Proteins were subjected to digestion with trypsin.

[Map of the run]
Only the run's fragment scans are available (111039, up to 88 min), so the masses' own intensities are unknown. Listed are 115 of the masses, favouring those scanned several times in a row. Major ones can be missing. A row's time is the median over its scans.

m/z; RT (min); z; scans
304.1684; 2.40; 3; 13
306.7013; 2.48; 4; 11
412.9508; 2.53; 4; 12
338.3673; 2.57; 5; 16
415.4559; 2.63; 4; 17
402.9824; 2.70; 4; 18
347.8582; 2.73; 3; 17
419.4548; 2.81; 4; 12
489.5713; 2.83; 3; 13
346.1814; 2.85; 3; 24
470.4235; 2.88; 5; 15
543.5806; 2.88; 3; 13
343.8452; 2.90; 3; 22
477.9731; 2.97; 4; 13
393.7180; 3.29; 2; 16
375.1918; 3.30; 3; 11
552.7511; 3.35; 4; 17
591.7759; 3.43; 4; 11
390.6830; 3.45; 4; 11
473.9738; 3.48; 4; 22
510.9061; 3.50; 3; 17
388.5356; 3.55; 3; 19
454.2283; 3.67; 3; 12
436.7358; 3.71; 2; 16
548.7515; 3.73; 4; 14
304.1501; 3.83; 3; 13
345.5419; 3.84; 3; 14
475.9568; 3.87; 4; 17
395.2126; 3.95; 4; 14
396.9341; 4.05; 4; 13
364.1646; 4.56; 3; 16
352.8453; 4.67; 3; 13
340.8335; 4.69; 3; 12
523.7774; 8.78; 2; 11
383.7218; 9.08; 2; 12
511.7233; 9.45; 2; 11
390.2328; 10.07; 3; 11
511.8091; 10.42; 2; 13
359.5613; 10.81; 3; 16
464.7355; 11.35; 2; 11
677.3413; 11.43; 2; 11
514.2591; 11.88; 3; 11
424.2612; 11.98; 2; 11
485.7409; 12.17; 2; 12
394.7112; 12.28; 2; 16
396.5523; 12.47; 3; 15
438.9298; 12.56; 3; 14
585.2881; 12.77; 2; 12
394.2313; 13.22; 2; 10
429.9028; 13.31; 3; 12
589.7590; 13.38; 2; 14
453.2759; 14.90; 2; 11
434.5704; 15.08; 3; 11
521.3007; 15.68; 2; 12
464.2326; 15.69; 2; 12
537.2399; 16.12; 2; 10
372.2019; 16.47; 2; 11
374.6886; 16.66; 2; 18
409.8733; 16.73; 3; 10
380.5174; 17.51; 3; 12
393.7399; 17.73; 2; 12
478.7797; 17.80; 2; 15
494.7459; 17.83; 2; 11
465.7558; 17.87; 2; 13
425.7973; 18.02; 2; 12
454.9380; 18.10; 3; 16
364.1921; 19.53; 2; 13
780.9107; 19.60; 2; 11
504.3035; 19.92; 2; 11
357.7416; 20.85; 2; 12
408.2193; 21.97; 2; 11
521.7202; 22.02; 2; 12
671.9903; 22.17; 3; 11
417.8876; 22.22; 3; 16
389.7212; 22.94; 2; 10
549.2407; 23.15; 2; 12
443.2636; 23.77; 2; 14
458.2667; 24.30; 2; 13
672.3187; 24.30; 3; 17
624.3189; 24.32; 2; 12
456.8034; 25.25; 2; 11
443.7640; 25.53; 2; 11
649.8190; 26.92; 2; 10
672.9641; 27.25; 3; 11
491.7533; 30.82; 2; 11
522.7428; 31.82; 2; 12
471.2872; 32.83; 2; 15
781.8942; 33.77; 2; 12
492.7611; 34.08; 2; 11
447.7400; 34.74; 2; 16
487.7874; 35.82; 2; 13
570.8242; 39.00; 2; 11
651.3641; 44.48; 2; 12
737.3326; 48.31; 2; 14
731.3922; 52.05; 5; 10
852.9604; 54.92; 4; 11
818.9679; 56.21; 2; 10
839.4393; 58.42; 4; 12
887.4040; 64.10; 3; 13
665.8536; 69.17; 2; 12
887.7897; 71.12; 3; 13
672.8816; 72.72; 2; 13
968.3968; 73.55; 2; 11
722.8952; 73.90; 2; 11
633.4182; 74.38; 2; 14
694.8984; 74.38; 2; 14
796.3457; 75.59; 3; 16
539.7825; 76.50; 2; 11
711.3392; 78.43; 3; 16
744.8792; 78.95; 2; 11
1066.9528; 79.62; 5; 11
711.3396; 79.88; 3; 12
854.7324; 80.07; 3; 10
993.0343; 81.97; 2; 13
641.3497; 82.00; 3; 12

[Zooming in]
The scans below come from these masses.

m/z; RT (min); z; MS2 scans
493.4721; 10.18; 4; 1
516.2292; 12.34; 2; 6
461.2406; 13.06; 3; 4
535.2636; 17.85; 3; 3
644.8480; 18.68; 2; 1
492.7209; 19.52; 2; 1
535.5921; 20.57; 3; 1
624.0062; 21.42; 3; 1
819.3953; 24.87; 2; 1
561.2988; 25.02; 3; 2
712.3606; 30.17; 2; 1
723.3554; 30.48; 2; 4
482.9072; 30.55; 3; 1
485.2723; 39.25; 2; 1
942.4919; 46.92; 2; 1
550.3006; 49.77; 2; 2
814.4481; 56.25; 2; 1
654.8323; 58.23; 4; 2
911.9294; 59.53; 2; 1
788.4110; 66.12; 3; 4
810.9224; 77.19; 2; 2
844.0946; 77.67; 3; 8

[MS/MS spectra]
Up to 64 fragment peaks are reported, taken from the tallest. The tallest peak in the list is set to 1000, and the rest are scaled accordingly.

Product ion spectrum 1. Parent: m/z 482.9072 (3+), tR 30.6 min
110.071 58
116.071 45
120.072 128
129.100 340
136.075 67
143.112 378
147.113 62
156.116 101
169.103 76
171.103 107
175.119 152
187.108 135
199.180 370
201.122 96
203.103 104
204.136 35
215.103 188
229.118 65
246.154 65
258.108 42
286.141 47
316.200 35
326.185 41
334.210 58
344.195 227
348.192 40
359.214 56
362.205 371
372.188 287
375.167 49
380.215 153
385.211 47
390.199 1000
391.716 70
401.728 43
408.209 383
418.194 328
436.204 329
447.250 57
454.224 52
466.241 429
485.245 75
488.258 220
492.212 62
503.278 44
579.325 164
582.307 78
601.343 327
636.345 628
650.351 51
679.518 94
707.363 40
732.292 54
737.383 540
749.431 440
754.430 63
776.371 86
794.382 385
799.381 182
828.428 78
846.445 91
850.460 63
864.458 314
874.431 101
Peaks accounted for: 175.119 (y1) | 201.122 (a2) | 229.118 (b2) | 246.154 (y2) | 488.258 (y4) | 601.343 (y5) | 732.292 (b6)
Leading candidate: VEEMNEIINQAR at M+1 [fair]

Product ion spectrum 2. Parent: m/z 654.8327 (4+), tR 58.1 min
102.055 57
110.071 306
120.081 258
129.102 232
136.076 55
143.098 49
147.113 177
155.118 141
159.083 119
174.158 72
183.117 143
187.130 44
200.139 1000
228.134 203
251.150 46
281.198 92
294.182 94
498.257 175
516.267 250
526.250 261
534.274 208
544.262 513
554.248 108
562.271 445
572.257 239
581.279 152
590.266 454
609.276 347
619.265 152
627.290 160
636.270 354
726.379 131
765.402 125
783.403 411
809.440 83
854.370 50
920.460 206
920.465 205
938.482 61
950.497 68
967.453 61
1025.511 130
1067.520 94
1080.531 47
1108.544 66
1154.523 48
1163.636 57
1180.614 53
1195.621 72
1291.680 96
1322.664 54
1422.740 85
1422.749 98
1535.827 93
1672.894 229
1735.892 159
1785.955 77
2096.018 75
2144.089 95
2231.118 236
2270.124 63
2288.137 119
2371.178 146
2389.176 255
Peaks accounted for: 102.055 (imm(E)) | 110.071 (imm(H)) | 120.081 (imm(F)) | 129.102 (y1-H2O) | 136.076 (imm(Y)) | 147.113 (y1) | 200.139 (a2) | 228.134 (b2) | 251.150 (int(LH)) | 294.182 (y2) | 534.274 (y9(2+)) | 726.379 (y6) | 765.402 (y7-H2O) | 783.403 (y7) | 920.460 (y8) | 950.497 (y16(2+)) | 1067.520 (y9) | 1180.614 (y10) | 1422.740 (y12) | 1535.827 (y13) | 1672.894 (y14) | 1785.955 (y15) | 2144.089 (y18) | 2231.118 (y19) | 2270.124 (y20-H2O) | 2288.137 (y20) | 2371.178 (y21-H2O) | 2389.176 (y21)
Leading candidate: NITGSDENLHILELFHGPTYAFK [firm]

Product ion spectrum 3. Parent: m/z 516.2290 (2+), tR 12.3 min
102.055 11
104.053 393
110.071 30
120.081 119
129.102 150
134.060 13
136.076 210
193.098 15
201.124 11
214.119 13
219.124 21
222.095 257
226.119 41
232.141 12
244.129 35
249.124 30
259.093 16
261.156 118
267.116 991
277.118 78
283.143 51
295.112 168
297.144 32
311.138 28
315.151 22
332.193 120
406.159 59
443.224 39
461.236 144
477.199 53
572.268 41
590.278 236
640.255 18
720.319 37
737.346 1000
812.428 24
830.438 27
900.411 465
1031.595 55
Peaks accounted for: 102.055 (imm(E)) | 104.053 (imm(M)) | 120.081 (imm(F)) | 129.102 (y1-H2O) | 136.076 (imm(Y)) | 244.129 (y2-NH3) | 249.124 (int(FE-CO)) | 259.093 (int(EE)) | 261.156 (y2) | 267.116 (a2) | 277.118 (int(FE)) | 283.143 (int(YF-CO)) | 295.112 (b2) | 311.138 (int(YF)) | 332.193 (y3) | 406.159 (int(FEE)) | 443.224 (y4-H2O) | 461.236 (y4) | 477.199 (int(FEEA)) | 572.268 (y5-H2O) | 590.278 (y5) | 720.319 (y6-NH3) | 737.346 (y6) | 900.411 (y7)
Leading candidate: MYFEEANK [firm]

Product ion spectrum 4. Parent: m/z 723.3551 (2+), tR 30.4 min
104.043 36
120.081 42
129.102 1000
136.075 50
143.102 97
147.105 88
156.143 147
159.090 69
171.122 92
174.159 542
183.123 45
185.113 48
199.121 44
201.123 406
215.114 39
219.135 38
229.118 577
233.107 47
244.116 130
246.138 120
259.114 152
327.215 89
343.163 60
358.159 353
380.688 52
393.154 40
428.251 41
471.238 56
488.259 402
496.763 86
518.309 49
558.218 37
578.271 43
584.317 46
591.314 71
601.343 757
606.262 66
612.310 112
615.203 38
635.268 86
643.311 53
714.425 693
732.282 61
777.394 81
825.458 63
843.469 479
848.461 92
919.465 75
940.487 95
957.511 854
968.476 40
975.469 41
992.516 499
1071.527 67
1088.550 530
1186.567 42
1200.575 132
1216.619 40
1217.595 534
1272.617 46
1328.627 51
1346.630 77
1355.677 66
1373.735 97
Peaks accounted for: 201.123 (a2) | 229.118 (b2) | 358.159 (b3) | 488.259 (y4) | 584.317 (y5-NH3) | 601.343 (y5) | 714.425 (y6) | 732.282 (b6) | 825.458 (y7-H2O) | 843.469 (y7) | 940.487 (y8-NH3) | 957.511 (y8) | 1071.527 (y9-NH3) | 1088.550 (y9) | 1217.595 (y10) | 1328.627 (y11-H2O) | 1346.630 (y11)
Leading candidate: VEEMNEIINQAR [firm]

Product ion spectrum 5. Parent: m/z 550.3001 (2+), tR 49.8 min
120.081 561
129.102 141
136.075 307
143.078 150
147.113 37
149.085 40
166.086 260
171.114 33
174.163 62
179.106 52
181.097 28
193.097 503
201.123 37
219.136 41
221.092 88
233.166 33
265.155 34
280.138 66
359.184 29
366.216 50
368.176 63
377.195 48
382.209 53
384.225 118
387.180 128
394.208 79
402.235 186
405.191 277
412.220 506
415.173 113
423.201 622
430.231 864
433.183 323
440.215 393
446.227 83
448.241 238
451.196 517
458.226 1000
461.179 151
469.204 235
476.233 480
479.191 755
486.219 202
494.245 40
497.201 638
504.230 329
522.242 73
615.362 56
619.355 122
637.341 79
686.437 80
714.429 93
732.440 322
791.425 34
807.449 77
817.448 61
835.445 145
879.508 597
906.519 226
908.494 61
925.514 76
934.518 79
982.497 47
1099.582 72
Peaks accounted for: 120.081 (imm(F)) | 136.075 (imm(Y)) | 166.086 (y1) | 193.097 (a2) | 221.092 (b2) | 265.155 (y2) | 619.355 (y5) | 637.341 (b5) | 714.429 (y6-H2O) | 732.440 (y6) | 807.449 (a7) | 835.445 (b7) | 879.508 (y7) | 906.519 (a8) | 934.518 (b8)
Leading candidate: GYFIRPTVF [firm]

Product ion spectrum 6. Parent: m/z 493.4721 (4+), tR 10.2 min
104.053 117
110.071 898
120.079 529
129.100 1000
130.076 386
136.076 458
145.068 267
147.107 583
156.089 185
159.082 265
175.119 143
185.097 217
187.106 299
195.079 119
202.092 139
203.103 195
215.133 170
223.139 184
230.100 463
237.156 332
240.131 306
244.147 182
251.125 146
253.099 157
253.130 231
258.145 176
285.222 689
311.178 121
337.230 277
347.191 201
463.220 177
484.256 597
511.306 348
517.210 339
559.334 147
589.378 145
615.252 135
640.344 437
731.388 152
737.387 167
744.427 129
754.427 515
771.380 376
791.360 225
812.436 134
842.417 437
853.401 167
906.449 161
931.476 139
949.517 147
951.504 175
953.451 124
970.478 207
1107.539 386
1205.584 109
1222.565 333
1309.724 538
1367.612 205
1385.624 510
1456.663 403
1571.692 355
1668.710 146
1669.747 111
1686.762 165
Peaks accounted for: 104.053 (imm(M)) | 110.071 (imm(H)) | 136.076 (imm(Y)) | 258.145 (a3) | 347.191 (y3) | 484.256 (y4) | 640.344 (y6) | 771.380 (y7) | 842.417 (y8) | 953.451 (y9-NH3) | 970.478 (y9) | 1107.539 (y10) | 1222.565 (y11) | 1367.612 (y12-H2O) | 1385.624 (y12) | 1456.663 (y13) | 1571.692 (y14) | 1668.710 (y15-NH3)
Leading candidate: DGLNDAYDHQAMGVHAEK [firm]

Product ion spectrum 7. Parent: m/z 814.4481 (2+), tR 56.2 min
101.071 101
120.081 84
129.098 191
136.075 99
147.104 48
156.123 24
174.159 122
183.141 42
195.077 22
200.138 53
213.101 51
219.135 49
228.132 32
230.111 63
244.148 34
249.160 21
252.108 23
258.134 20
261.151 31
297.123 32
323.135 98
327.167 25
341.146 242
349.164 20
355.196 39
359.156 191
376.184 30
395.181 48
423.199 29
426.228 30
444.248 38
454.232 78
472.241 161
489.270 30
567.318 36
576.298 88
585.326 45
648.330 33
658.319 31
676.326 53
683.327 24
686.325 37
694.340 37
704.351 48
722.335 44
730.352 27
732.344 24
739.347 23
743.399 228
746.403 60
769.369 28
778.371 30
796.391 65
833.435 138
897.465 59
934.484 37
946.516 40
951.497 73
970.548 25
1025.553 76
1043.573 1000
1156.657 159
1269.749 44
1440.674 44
Peaks accounted for: 101.071 (imm(Q)) | 200.138 (int(LN-CO)) | 228.132 (int(LN)) | 230.111 (int(TQ)) | 341.146 (b3-H2O) | 355.196 (int(PISG)) | 359.156 (b3) | 376.184 (y3) | 444.248 (a4) | 454.232 (b4-H2O) | 472.241 (b4) | 489.270 (y4) | 567.318 (b5-H2O) | 576.298 (y5) | 585.326 (b5) | 746.403 (y7) | 833.435 (y8) | 946.516 (y9) | 1025.553 (y10-H2O) | 1043.573 (y10) | 1156.657 (y11) | 1269.749 (y12)
Leading candidate: ETQLLPISGLSLNDK [firm]

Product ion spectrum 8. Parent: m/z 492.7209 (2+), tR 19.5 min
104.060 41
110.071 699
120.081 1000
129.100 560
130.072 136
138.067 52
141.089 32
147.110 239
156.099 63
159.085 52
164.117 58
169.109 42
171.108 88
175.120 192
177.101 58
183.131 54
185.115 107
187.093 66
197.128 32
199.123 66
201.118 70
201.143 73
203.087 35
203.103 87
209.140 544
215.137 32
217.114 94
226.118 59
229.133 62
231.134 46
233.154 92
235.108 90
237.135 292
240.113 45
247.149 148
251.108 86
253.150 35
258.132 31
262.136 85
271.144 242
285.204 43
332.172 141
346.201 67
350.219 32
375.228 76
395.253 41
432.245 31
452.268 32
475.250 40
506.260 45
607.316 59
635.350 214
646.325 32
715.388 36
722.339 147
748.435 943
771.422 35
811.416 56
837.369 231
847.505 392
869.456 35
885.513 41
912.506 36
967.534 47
Peaks accounted for: 120.081 (imm(F)) | 235.108 (a2) | 262.136 (y2) | 375.228 (y3) | 506.260 (y4) | 607.316 (y5) | 722.339 (y6) | 837.369 (y7)
Leading candidate: FDDTMLDK [firm]

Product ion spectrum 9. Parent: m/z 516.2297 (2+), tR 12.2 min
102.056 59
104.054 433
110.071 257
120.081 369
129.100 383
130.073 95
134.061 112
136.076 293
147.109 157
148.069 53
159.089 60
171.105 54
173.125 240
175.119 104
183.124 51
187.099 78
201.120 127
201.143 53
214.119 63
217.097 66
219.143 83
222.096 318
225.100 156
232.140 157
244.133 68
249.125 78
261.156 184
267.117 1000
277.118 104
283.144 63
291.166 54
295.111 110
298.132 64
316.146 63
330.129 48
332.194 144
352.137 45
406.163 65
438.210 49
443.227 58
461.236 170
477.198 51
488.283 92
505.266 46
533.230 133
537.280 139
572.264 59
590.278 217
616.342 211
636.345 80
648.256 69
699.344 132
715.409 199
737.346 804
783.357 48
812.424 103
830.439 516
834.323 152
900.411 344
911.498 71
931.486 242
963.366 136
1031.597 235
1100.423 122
The same precursor as scan 3 and at about the same time. Shared peaks include scan 3's b2, y2, y3, y4, y5, y6 and y7.
Peaks accounted for: 102.056 (imm(E)) | 104.054 (imm(M)) | 120.081 (imm(F)) | 136.076 (imm(Y)) | 249.125 (int(FE-CO)) | 261.156 (y2) | 267.117 (a2) | 277.118 (int(FE)) | 295.111 (b2) | 330.129 (int(EEA)) | 332.194 (y3) | 406.163 (int(FEE)) | 443.227 (y4-H2O) | 461.236 (y4) | 477.198 (int(FEEA)) | 572.264 (y5-H2O) | 590.278 (y5) | 737.346 (y6) | 900.411 (y7)
Leading candidate: MYFEEANK [firm]

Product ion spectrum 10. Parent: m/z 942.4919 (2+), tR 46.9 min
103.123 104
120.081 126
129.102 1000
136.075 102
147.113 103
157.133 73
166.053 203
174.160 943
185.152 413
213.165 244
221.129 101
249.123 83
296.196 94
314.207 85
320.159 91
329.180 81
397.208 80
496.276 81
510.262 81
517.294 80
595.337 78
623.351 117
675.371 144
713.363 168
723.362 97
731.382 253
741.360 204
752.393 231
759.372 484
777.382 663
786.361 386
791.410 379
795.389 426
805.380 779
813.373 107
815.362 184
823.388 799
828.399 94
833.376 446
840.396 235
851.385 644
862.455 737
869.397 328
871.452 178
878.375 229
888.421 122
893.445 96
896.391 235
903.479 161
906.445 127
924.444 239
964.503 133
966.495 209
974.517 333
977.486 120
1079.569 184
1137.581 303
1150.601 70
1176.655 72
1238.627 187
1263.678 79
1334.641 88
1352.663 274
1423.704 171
Peaks accounted for: 120.081 (imm(F)) | 129.102 (y1-H2O) | 136.075 (imm(Y)) | 147.113 (y1) | 296.196 (b3-H2O) | 314.207 (b3) | 329.180 (y3-H2O) | 517.294 (y5) | 675.371 (y7) | 777.382 (y15-NH3(2+)) | 893.445 (b8-NH3) | 903.479 (y9) | 974.517 (y10) | 1137.581 (y11) | 1238.627 (y12) | 1352.663 (y13) | 1423.704 (y14)
Leading candidate: IVTFANTYALDSAAVEAK [firm]

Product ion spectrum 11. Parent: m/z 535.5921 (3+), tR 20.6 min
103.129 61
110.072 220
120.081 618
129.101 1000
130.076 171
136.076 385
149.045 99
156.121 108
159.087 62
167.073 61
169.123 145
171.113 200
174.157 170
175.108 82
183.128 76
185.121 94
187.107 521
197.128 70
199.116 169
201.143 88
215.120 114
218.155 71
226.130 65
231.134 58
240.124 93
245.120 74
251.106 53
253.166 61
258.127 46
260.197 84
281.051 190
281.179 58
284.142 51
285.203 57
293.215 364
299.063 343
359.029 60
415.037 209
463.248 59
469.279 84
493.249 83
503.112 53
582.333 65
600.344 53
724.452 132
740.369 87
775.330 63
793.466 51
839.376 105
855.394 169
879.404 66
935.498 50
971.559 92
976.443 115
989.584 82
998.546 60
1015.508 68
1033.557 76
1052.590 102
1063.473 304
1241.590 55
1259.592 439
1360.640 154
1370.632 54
Peaks accounted for: 110.072 (imm(H)) | 120.081 (imm(F)) | 136.076 (imm(Y)) | 839.376 (y7) | 976.443 (y8) | 1063.473 (y9) | 1241.590 (y11-H2O) | 1259.592 (y11) | 1360.640 (y12)
Leading candidate: FPTPVSHN[+0.9840]DDLYAK [tentative]

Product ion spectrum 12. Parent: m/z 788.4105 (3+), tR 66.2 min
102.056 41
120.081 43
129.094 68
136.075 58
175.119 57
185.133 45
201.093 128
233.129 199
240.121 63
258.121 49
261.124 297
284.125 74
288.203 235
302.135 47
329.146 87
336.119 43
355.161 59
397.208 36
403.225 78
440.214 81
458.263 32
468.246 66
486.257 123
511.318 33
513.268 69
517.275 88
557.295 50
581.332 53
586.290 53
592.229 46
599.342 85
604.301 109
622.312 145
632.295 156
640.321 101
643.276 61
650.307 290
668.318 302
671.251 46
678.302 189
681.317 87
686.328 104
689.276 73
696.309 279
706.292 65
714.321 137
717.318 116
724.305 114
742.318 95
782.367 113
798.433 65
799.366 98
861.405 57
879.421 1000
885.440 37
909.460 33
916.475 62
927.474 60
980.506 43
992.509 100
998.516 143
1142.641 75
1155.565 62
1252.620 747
Peaks accounted for: 102.056 (imm(E)) | 136.075 (imm(Y)) | 175.119 (y1) | 233.129 (int(PY-CO)) | 261.124 (int(PY)) | 284.125 (b3-H2O) | 288.203 (y2) | 302.135 (b3) | 329.146 (int(AEQ)) | 355.161 (b4-H2O) | 403.225 (y3) | 440.214 (y7(2+)) | 458.263 (a5) | 468.246 (b5-H2O) | 486.257 (b5) | 581.332 (b6-H2O) | 592.229 (int(PTYDD)) | 599.342 (b6) | 681.317 (y5) | 782.367 (y6) | 861.405 (y7-H2O) | 879.421 (y7) | 909.460 (b9-H2O) | 927.474 (b9) | 980.506 (b10-H2O) | 992.509 (y8) | 998.516 (b10) | 1155.565 (y9) | 1252.620 (y10)
Leading candidate: AETALIAEQAIPYIPTYDDLR [firm]

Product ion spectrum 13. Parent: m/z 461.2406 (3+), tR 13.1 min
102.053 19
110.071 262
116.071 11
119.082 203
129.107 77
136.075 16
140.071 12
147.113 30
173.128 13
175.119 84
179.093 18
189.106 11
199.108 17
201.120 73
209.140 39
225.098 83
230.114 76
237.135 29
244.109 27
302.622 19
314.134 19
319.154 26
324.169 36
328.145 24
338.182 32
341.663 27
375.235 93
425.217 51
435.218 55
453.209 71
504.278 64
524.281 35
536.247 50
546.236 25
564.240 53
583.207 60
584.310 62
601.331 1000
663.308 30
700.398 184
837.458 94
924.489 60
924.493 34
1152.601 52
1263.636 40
Peaks accounted for: 110.071 (imm(H)) | 175.119 (y1) | 209.140 (int(HV-CO)) | 225.098 (int(SH)) | 230.114 (b2) | 237.135 (int(HV)) | 314.134 (int(PES)) | 324.169 (int(SHV)) | 338.182 (int(LSH)) | 341.663 (b6(2+)) | 375.235 (y3) | 453.209 (int(DLSH)) | 504.278 (y4) | 584.310 (y5-NH3) | 601.331 (y5) | 700.398 (y6) | 837.458 (y7) | 924.489 (y8) | 1152.601 (y10) | 1263.636 (y11-NH3)
Leading candidate: TQDLSHVPESIR [firm]

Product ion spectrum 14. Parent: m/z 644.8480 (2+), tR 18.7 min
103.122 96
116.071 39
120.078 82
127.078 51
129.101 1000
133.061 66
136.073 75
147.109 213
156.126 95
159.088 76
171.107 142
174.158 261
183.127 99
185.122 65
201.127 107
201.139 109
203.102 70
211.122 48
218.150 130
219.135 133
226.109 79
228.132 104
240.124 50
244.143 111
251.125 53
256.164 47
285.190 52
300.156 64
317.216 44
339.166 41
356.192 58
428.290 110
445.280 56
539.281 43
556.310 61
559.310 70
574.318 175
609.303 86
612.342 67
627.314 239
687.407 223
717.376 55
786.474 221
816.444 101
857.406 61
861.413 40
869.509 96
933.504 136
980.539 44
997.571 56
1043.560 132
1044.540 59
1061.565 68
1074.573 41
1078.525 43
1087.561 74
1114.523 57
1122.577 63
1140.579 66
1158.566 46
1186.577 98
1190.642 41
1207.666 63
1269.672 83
Peaks accounted for: 129.101 (y1-H2O) | 201.127 (y2-NH3) | 218.150 (y2) | 228.132 (b2) | 317.216 (y3) | 339.166 (b3-NH3) | 356.192 (b3) | 445.280 (y4) | 556.310 (y5-H2O) | 574.318 (y5) | 687.407 (y6) | 786.474 (y7) | 869.509 (y8-CH4SO) | 933.504 (y8) | 997.571 (y9-CH4SO) | 1043.560 (y9-H2O) | 1044.540 (y9-NH3) | 1061.565 (y9) | 1158.566 (y10-NH3)
Leading candidate: INQM[+15.9949]VIEQVAK [firm]

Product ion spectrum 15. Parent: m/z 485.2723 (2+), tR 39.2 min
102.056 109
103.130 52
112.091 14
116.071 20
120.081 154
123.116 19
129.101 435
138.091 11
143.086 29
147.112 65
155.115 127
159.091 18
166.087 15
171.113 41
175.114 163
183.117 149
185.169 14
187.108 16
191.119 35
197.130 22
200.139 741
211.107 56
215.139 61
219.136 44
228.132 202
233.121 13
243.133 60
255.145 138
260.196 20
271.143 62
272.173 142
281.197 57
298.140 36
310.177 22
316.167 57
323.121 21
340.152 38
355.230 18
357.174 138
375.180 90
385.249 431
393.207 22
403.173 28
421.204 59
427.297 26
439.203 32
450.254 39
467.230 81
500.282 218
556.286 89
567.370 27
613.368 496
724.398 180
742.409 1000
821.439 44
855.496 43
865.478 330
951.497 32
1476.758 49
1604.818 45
Peaks accounted for: 102.056 (imm(E)) | 200.139 (a2) | 211.107 (b2-NH3) | 215.139 (int(LE-CO)) | 228.132 (b2) | 243.133 (int(LE)) | 255.145 (y2-NH3) | 272.173 (y2) | 340.152 (b3-NH3) | 357.174 (b3) | 385.249 (y3) | 500.282 (y4) | 613.368 (y5) | 724.398 (y6-H2O) | 742.409 (y6) | 855.496 (y7)
Leading candidate: NLELDLPR [firm]

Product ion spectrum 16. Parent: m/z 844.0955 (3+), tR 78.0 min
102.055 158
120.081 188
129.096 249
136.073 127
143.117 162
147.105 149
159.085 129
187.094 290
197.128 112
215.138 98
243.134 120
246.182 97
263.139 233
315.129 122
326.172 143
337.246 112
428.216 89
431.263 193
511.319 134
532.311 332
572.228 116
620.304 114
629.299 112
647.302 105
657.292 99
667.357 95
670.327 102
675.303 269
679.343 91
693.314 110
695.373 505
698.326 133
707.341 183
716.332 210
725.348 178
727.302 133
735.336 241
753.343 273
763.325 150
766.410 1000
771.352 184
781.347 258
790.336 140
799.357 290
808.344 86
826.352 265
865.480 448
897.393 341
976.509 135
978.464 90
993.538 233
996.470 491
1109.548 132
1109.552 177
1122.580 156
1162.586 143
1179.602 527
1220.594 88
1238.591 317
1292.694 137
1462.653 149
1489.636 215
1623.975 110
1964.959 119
Peaks accounted for: 102.055 (imm(E)) | 143.117 (a2) | 215.138 (int(LE-CO)) | 243.134 (int(LE)) | 246.182 (y2) | 315.129 (int(GEQ)) | 326.172 (int(DPL)) | 428.216 (int(IGEQ)) | 431.263 (y4) | 532.311 (y5) | 572.228 (b6) | 695.373 (y6) | 766.410 (y7) | 865.480 (y8) | 897.393 (b9) | 976.509 (y9-NH3) | 993.538 (y9) | 996.470 (b10) | 1109.548 (b11) | 1122.580 (y10) | 1162.586 (y11-NH3) | 1179.602 (y11) | 1238.591 (b12) | 1292.694 (y12)
Leading candidate: AVGDNDPLDVLEIGEQVAYTGQVK [firm]

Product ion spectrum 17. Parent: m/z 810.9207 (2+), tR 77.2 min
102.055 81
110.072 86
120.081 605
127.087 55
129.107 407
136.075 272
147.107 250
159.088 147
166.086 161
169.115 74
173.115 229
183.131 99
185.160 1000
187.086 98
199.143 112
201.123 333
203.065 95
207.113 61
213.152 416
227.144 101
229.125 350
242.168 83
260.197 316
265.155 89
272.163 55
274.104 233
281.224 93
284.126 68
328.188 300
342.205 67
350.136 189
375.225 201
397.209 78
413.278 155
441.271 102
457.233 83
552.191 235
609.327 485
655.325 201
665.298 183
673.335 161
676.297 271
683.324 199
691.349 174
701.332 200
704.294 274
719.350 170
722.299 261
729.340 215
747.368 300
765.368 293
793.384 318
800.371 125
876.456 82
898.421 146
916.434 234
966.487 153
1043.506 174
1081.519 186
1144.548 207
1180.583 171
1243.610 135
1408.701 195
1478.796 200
Peaks accounted for: 102.055 (imm(E)) | 120.081 (imm(F)) | 166.086 (y1) | 265.155 (y2) | 328.188 (b3) | 413.278 (a4) | 441.271 (b4) | 609.327 (y5) | 966.487 (y8) | 1081.519 (y9) | 1180.583 (y10) | 1408.701 (y12)
Leading candidate: IVDLVDELDKDTVF [firm]

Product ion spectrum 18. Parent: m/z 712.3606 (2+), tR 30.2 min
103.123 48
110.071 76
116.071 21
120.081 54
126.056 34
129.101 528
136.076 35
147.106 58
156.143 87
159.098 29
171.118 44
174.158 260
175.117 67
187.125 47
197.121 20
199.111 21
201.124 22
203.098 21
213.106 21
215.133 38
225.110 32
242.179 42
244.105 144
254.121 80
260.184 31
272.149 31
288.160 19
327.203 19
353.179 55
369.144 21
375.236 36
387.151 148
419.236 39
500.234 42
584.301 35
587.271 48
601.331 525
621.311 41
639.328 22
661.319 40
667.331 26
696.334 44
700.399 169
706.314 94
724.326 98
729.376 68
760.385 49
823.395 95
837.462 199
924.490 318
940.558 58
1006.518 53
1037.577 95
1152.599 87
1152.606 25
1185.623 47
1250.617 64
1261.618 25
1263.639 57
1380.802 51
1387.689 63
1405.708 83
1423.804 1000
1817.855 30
Against scan 13, the neutral mass is about 42.01 Da heavier. Recurring here: scan 13's y1, y3, y5, y6, y7, y8 and y10.
Peaks accounted for: 110.071 (imm(H)) | 116.071 (a1) | 175.117 (y1) | 369.144 (b3-H2O) | 375.236 (y3) | 387.151 (b3) | 419.236 (y7(2+)) | 500.234 (b4) | 584.301 (y5-NH3) | 587.271 (b5) | 601.331 (y5) | 696.334 (a6) | 700.399 (y6) | 706.314 (b6-H2O) | 724.326 (b6) | 823.395 (b7) | 837.462 (y7) | 924.490 (y8) | 1037.577 (y9) | 1152.599 (y10) | 1263.639 (y11-NH3)
Leading candidate: [+42.0106]-TQDLSHVPESIR [firm]

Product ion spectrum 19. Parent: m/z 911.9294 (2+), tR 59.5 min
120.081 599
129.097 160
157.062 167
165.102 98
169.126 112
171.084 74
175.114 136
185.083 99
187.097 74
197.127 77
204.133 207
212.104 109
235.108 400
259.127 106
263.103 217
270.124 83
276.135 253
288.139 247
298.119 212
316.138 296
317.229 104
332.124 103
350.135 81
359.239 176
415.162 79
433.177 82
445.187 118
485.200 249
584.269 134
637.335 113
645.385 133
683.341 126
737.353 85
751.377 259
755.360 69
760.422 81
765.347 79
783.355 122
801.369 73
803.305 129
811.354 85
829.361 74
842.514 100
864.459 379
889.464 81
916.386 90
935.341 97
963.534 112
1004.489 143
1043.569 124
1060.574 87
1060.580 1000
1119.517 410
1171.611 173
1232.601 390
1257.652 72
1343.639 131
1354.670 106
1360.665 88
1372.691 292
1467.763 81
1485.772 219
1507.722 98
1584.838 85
Peaks accounted for: 120.081 (imm(F)) | 204.133 (y2) | 288.139 (a2) | 298.119 (b2-H2O) | 445.187 (b3-H2O) | 645.385 (y6) | 760.422 (y7) | 889.464 (y8) | 916.386 (b7-H2O) | 1004.489 (y9) | 1119.517 (y10) | 1232.601 (y11) | 1343.639 (y12-NH3) | 1360.665 (y12) | 1507.722 (y13)
Leading candidate: EWFQLDDEDTNLLGK [firm]

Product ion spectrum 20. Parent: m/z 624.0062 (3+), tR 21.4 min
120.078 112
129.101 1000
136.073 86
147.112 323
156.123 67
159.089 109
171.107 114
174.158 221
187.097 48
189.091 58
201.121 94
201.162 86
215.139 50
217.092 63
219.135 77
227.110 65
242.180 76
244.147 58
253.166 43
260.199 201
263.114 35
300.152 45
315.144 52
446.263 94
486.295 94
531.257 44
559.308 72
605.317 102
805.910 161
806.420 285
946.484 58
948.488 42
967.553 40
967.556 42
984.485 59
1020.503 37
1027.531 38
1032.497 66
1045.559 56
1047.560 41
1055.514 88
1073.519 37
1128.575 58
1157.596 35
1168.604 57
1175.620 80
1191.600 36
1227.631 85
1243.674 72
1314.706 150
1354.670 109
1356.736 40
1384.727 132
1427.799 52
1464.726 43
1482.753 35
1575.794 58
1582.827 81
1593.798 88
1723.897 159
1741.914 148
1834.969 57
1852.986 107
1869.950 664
Peaks accounted for: 120.078 (b2-H2O(2+)) | 129.101 (y1-H2O) | 147.112 (y1) | 260.199 (y2) | 486.295 (y4) | 805.910 (b14(2+)) | 967.556 (y8) | 1032.497 (b9) | 1243.674 (y10) | 1314.706 (y11) | 1356.736 (a12) | 1384.727 (b12) | 1427.799 (y12) | 1464.726 (b13-NH3) | 1593.798 (b14-NH3) | 1723.897 (b15) | 1741.914 (y15)
Leading candidate: KQGEIAFEERPVPEIK [firm]

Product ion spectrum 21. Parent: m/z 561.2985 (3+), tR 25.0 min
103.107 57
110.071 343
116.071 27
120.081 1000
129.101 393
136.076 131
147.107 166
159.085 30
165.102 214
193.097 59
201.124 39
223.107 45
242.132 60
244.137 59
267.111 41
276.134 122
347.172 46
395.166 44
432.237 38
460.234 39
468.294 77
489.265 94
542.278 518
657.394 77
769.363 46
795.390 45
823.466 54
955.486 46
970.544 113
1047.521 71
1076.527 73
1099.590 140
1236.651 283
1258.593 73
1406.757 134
Peaks accounted for: 110.071 (imm(H)) | 120.081 (imm(F)) | 129.101 (y1-H2O) | 267.111 (int(HE)) | 276.134 (b2) | 347.172 (b3) | 468.294 (y4) | 970.544 (y8) | 1099.590 (y9) | 1236.651 (y10) | 1406.757 (y12)
Leading candidate: FQAVHEFQNLHALK [good] / FQAVHEFQNLHAIK [speculative]
Leucine and isoleucine cannot be told apart here.

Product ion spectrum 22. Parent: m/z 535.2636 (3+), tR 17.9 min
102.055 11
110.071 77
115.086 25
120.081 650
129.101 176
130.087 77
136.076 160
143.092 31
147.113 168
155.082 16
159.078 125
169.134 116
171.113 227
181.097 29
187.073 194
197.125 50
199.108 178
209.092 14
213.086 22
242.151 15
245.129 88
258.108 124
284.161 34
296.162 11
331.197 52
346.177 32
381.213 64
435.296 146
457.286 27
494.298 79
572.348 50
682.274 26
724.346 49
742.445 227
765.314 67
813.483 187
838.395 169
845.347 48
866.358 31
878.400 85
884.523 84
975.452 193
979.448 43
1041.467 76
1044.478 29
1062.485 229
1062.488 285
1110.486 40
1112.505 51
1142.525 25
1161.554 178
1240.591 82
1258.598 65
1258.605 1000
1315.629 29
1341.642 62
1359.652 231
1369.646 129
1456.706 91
Peaks accounted for: 110.071 (imm(H)) | 120.081 (imm(F)) | 129.101 (y1-H2O) | 130.087 (y1-NH3) | 136.076 (imm(Y)) | 147.113 (y1) | 171.113 (int(PT-CO)) | 181.097 (int(PT-H2O)) | 199.108 (int(PT)) | 245.129 (b2) | 284.161 (int(PVS)) | 296.162 (y5-H2O(2+)) | 346.177 (b3) | 381.213 (y3) | 494.298 (y4) | 724.346 (y6) | 838.395 (y7) | 975.452 (y8) | 1044.478 (y9-H2O) | 1062.485 (y9) | 1110.486 (b10) | 1161.554 (y10) | 1240.591 (y11-H2O) | 1258.605 (y11) | 1341.642 (y12-H2O) | 1359.652 (y12) | 1456.706 (y13)
Leading candidate: FPTPVSHNDDLYAK [firm]

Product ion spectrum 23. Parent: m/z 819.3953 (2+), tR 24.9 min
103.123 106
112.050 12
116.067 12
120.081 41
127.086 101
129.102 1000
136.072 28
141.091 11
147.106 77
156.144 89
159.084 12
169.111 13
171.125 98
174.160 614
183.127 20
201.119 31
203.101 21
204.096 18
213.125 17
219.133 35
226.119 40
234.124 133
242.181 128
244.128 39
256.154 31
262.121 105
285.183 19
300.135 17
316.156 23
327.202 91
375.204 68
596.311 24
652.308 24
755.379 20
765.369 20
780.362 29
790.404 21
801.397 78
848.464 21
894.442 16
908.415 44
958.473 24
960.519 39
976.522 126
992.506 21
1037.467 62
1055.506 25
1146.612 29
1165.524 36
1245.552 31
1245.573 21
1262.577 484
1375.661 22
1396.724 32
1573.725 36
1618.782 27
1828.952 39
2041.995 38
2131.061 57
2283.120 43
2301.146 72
Peaks accounted for: 120.081 (imm(F)) | 234.124 (a2) | 262.121 (b2) | 375.204 (b3) | 652.308 (y5) | 780.362 (y6) | 908.415 (y7) | 1037.467 (y8) | 1165.524 (y9) | 1245.552 (y10-NH3) | 1262.577 (y10) | 1375.661 (y11)
Leading candidate: NFIPQEQQNTFDR at M+1 [firm]

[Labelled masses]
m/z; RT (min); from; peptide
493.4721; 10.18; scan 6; DGLNDAYDHQAMGVHAEK
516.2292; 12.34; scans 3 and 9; MYFEEANK
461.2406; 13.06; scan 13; TQDLSHVPESIR
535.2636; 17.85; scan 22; FPTPVSHNDDLYAK
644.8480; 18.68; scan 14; INQM[+15.9949]VIEQVAK
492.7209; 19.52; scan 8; FDDTMLDK
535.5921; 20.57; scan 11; FPTPVSHN[+0.9840]DDLYAK (uncertain)
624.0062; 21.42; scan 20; KQGEIAFEERPVPEIK
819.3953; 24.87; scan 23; NFIPQEQQNTFDR at M+1
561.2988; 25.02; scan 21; FQAVHEFQNLHALK
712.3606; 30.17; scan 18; [+42.0106]-TQDLSHVPESIR
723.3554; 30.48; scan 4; VEEMNEIINQAR
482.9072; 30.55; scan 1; VEEMNEIINQAR at M+1 (uncertain)
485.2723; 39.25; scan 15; NLELDLPR
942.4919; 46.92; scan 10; IVTFANTYALDSAAVEAK
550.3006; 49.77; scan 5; GYFIRPTVF
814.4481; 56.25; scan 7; ETQLLPISGLSLNDK
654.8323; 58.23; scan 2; NITGSDENLHILELFHGPTYAFK
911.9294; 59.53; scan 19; EWFQLDDEDTNLLGK
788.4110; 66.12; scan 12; AETALIAEQAIPYIPTYDDLR
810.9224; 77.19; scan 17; IVDLVDELDKDTVF
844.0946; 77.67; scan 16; AVGDNDPLDVLEIGEQVAYTGQVK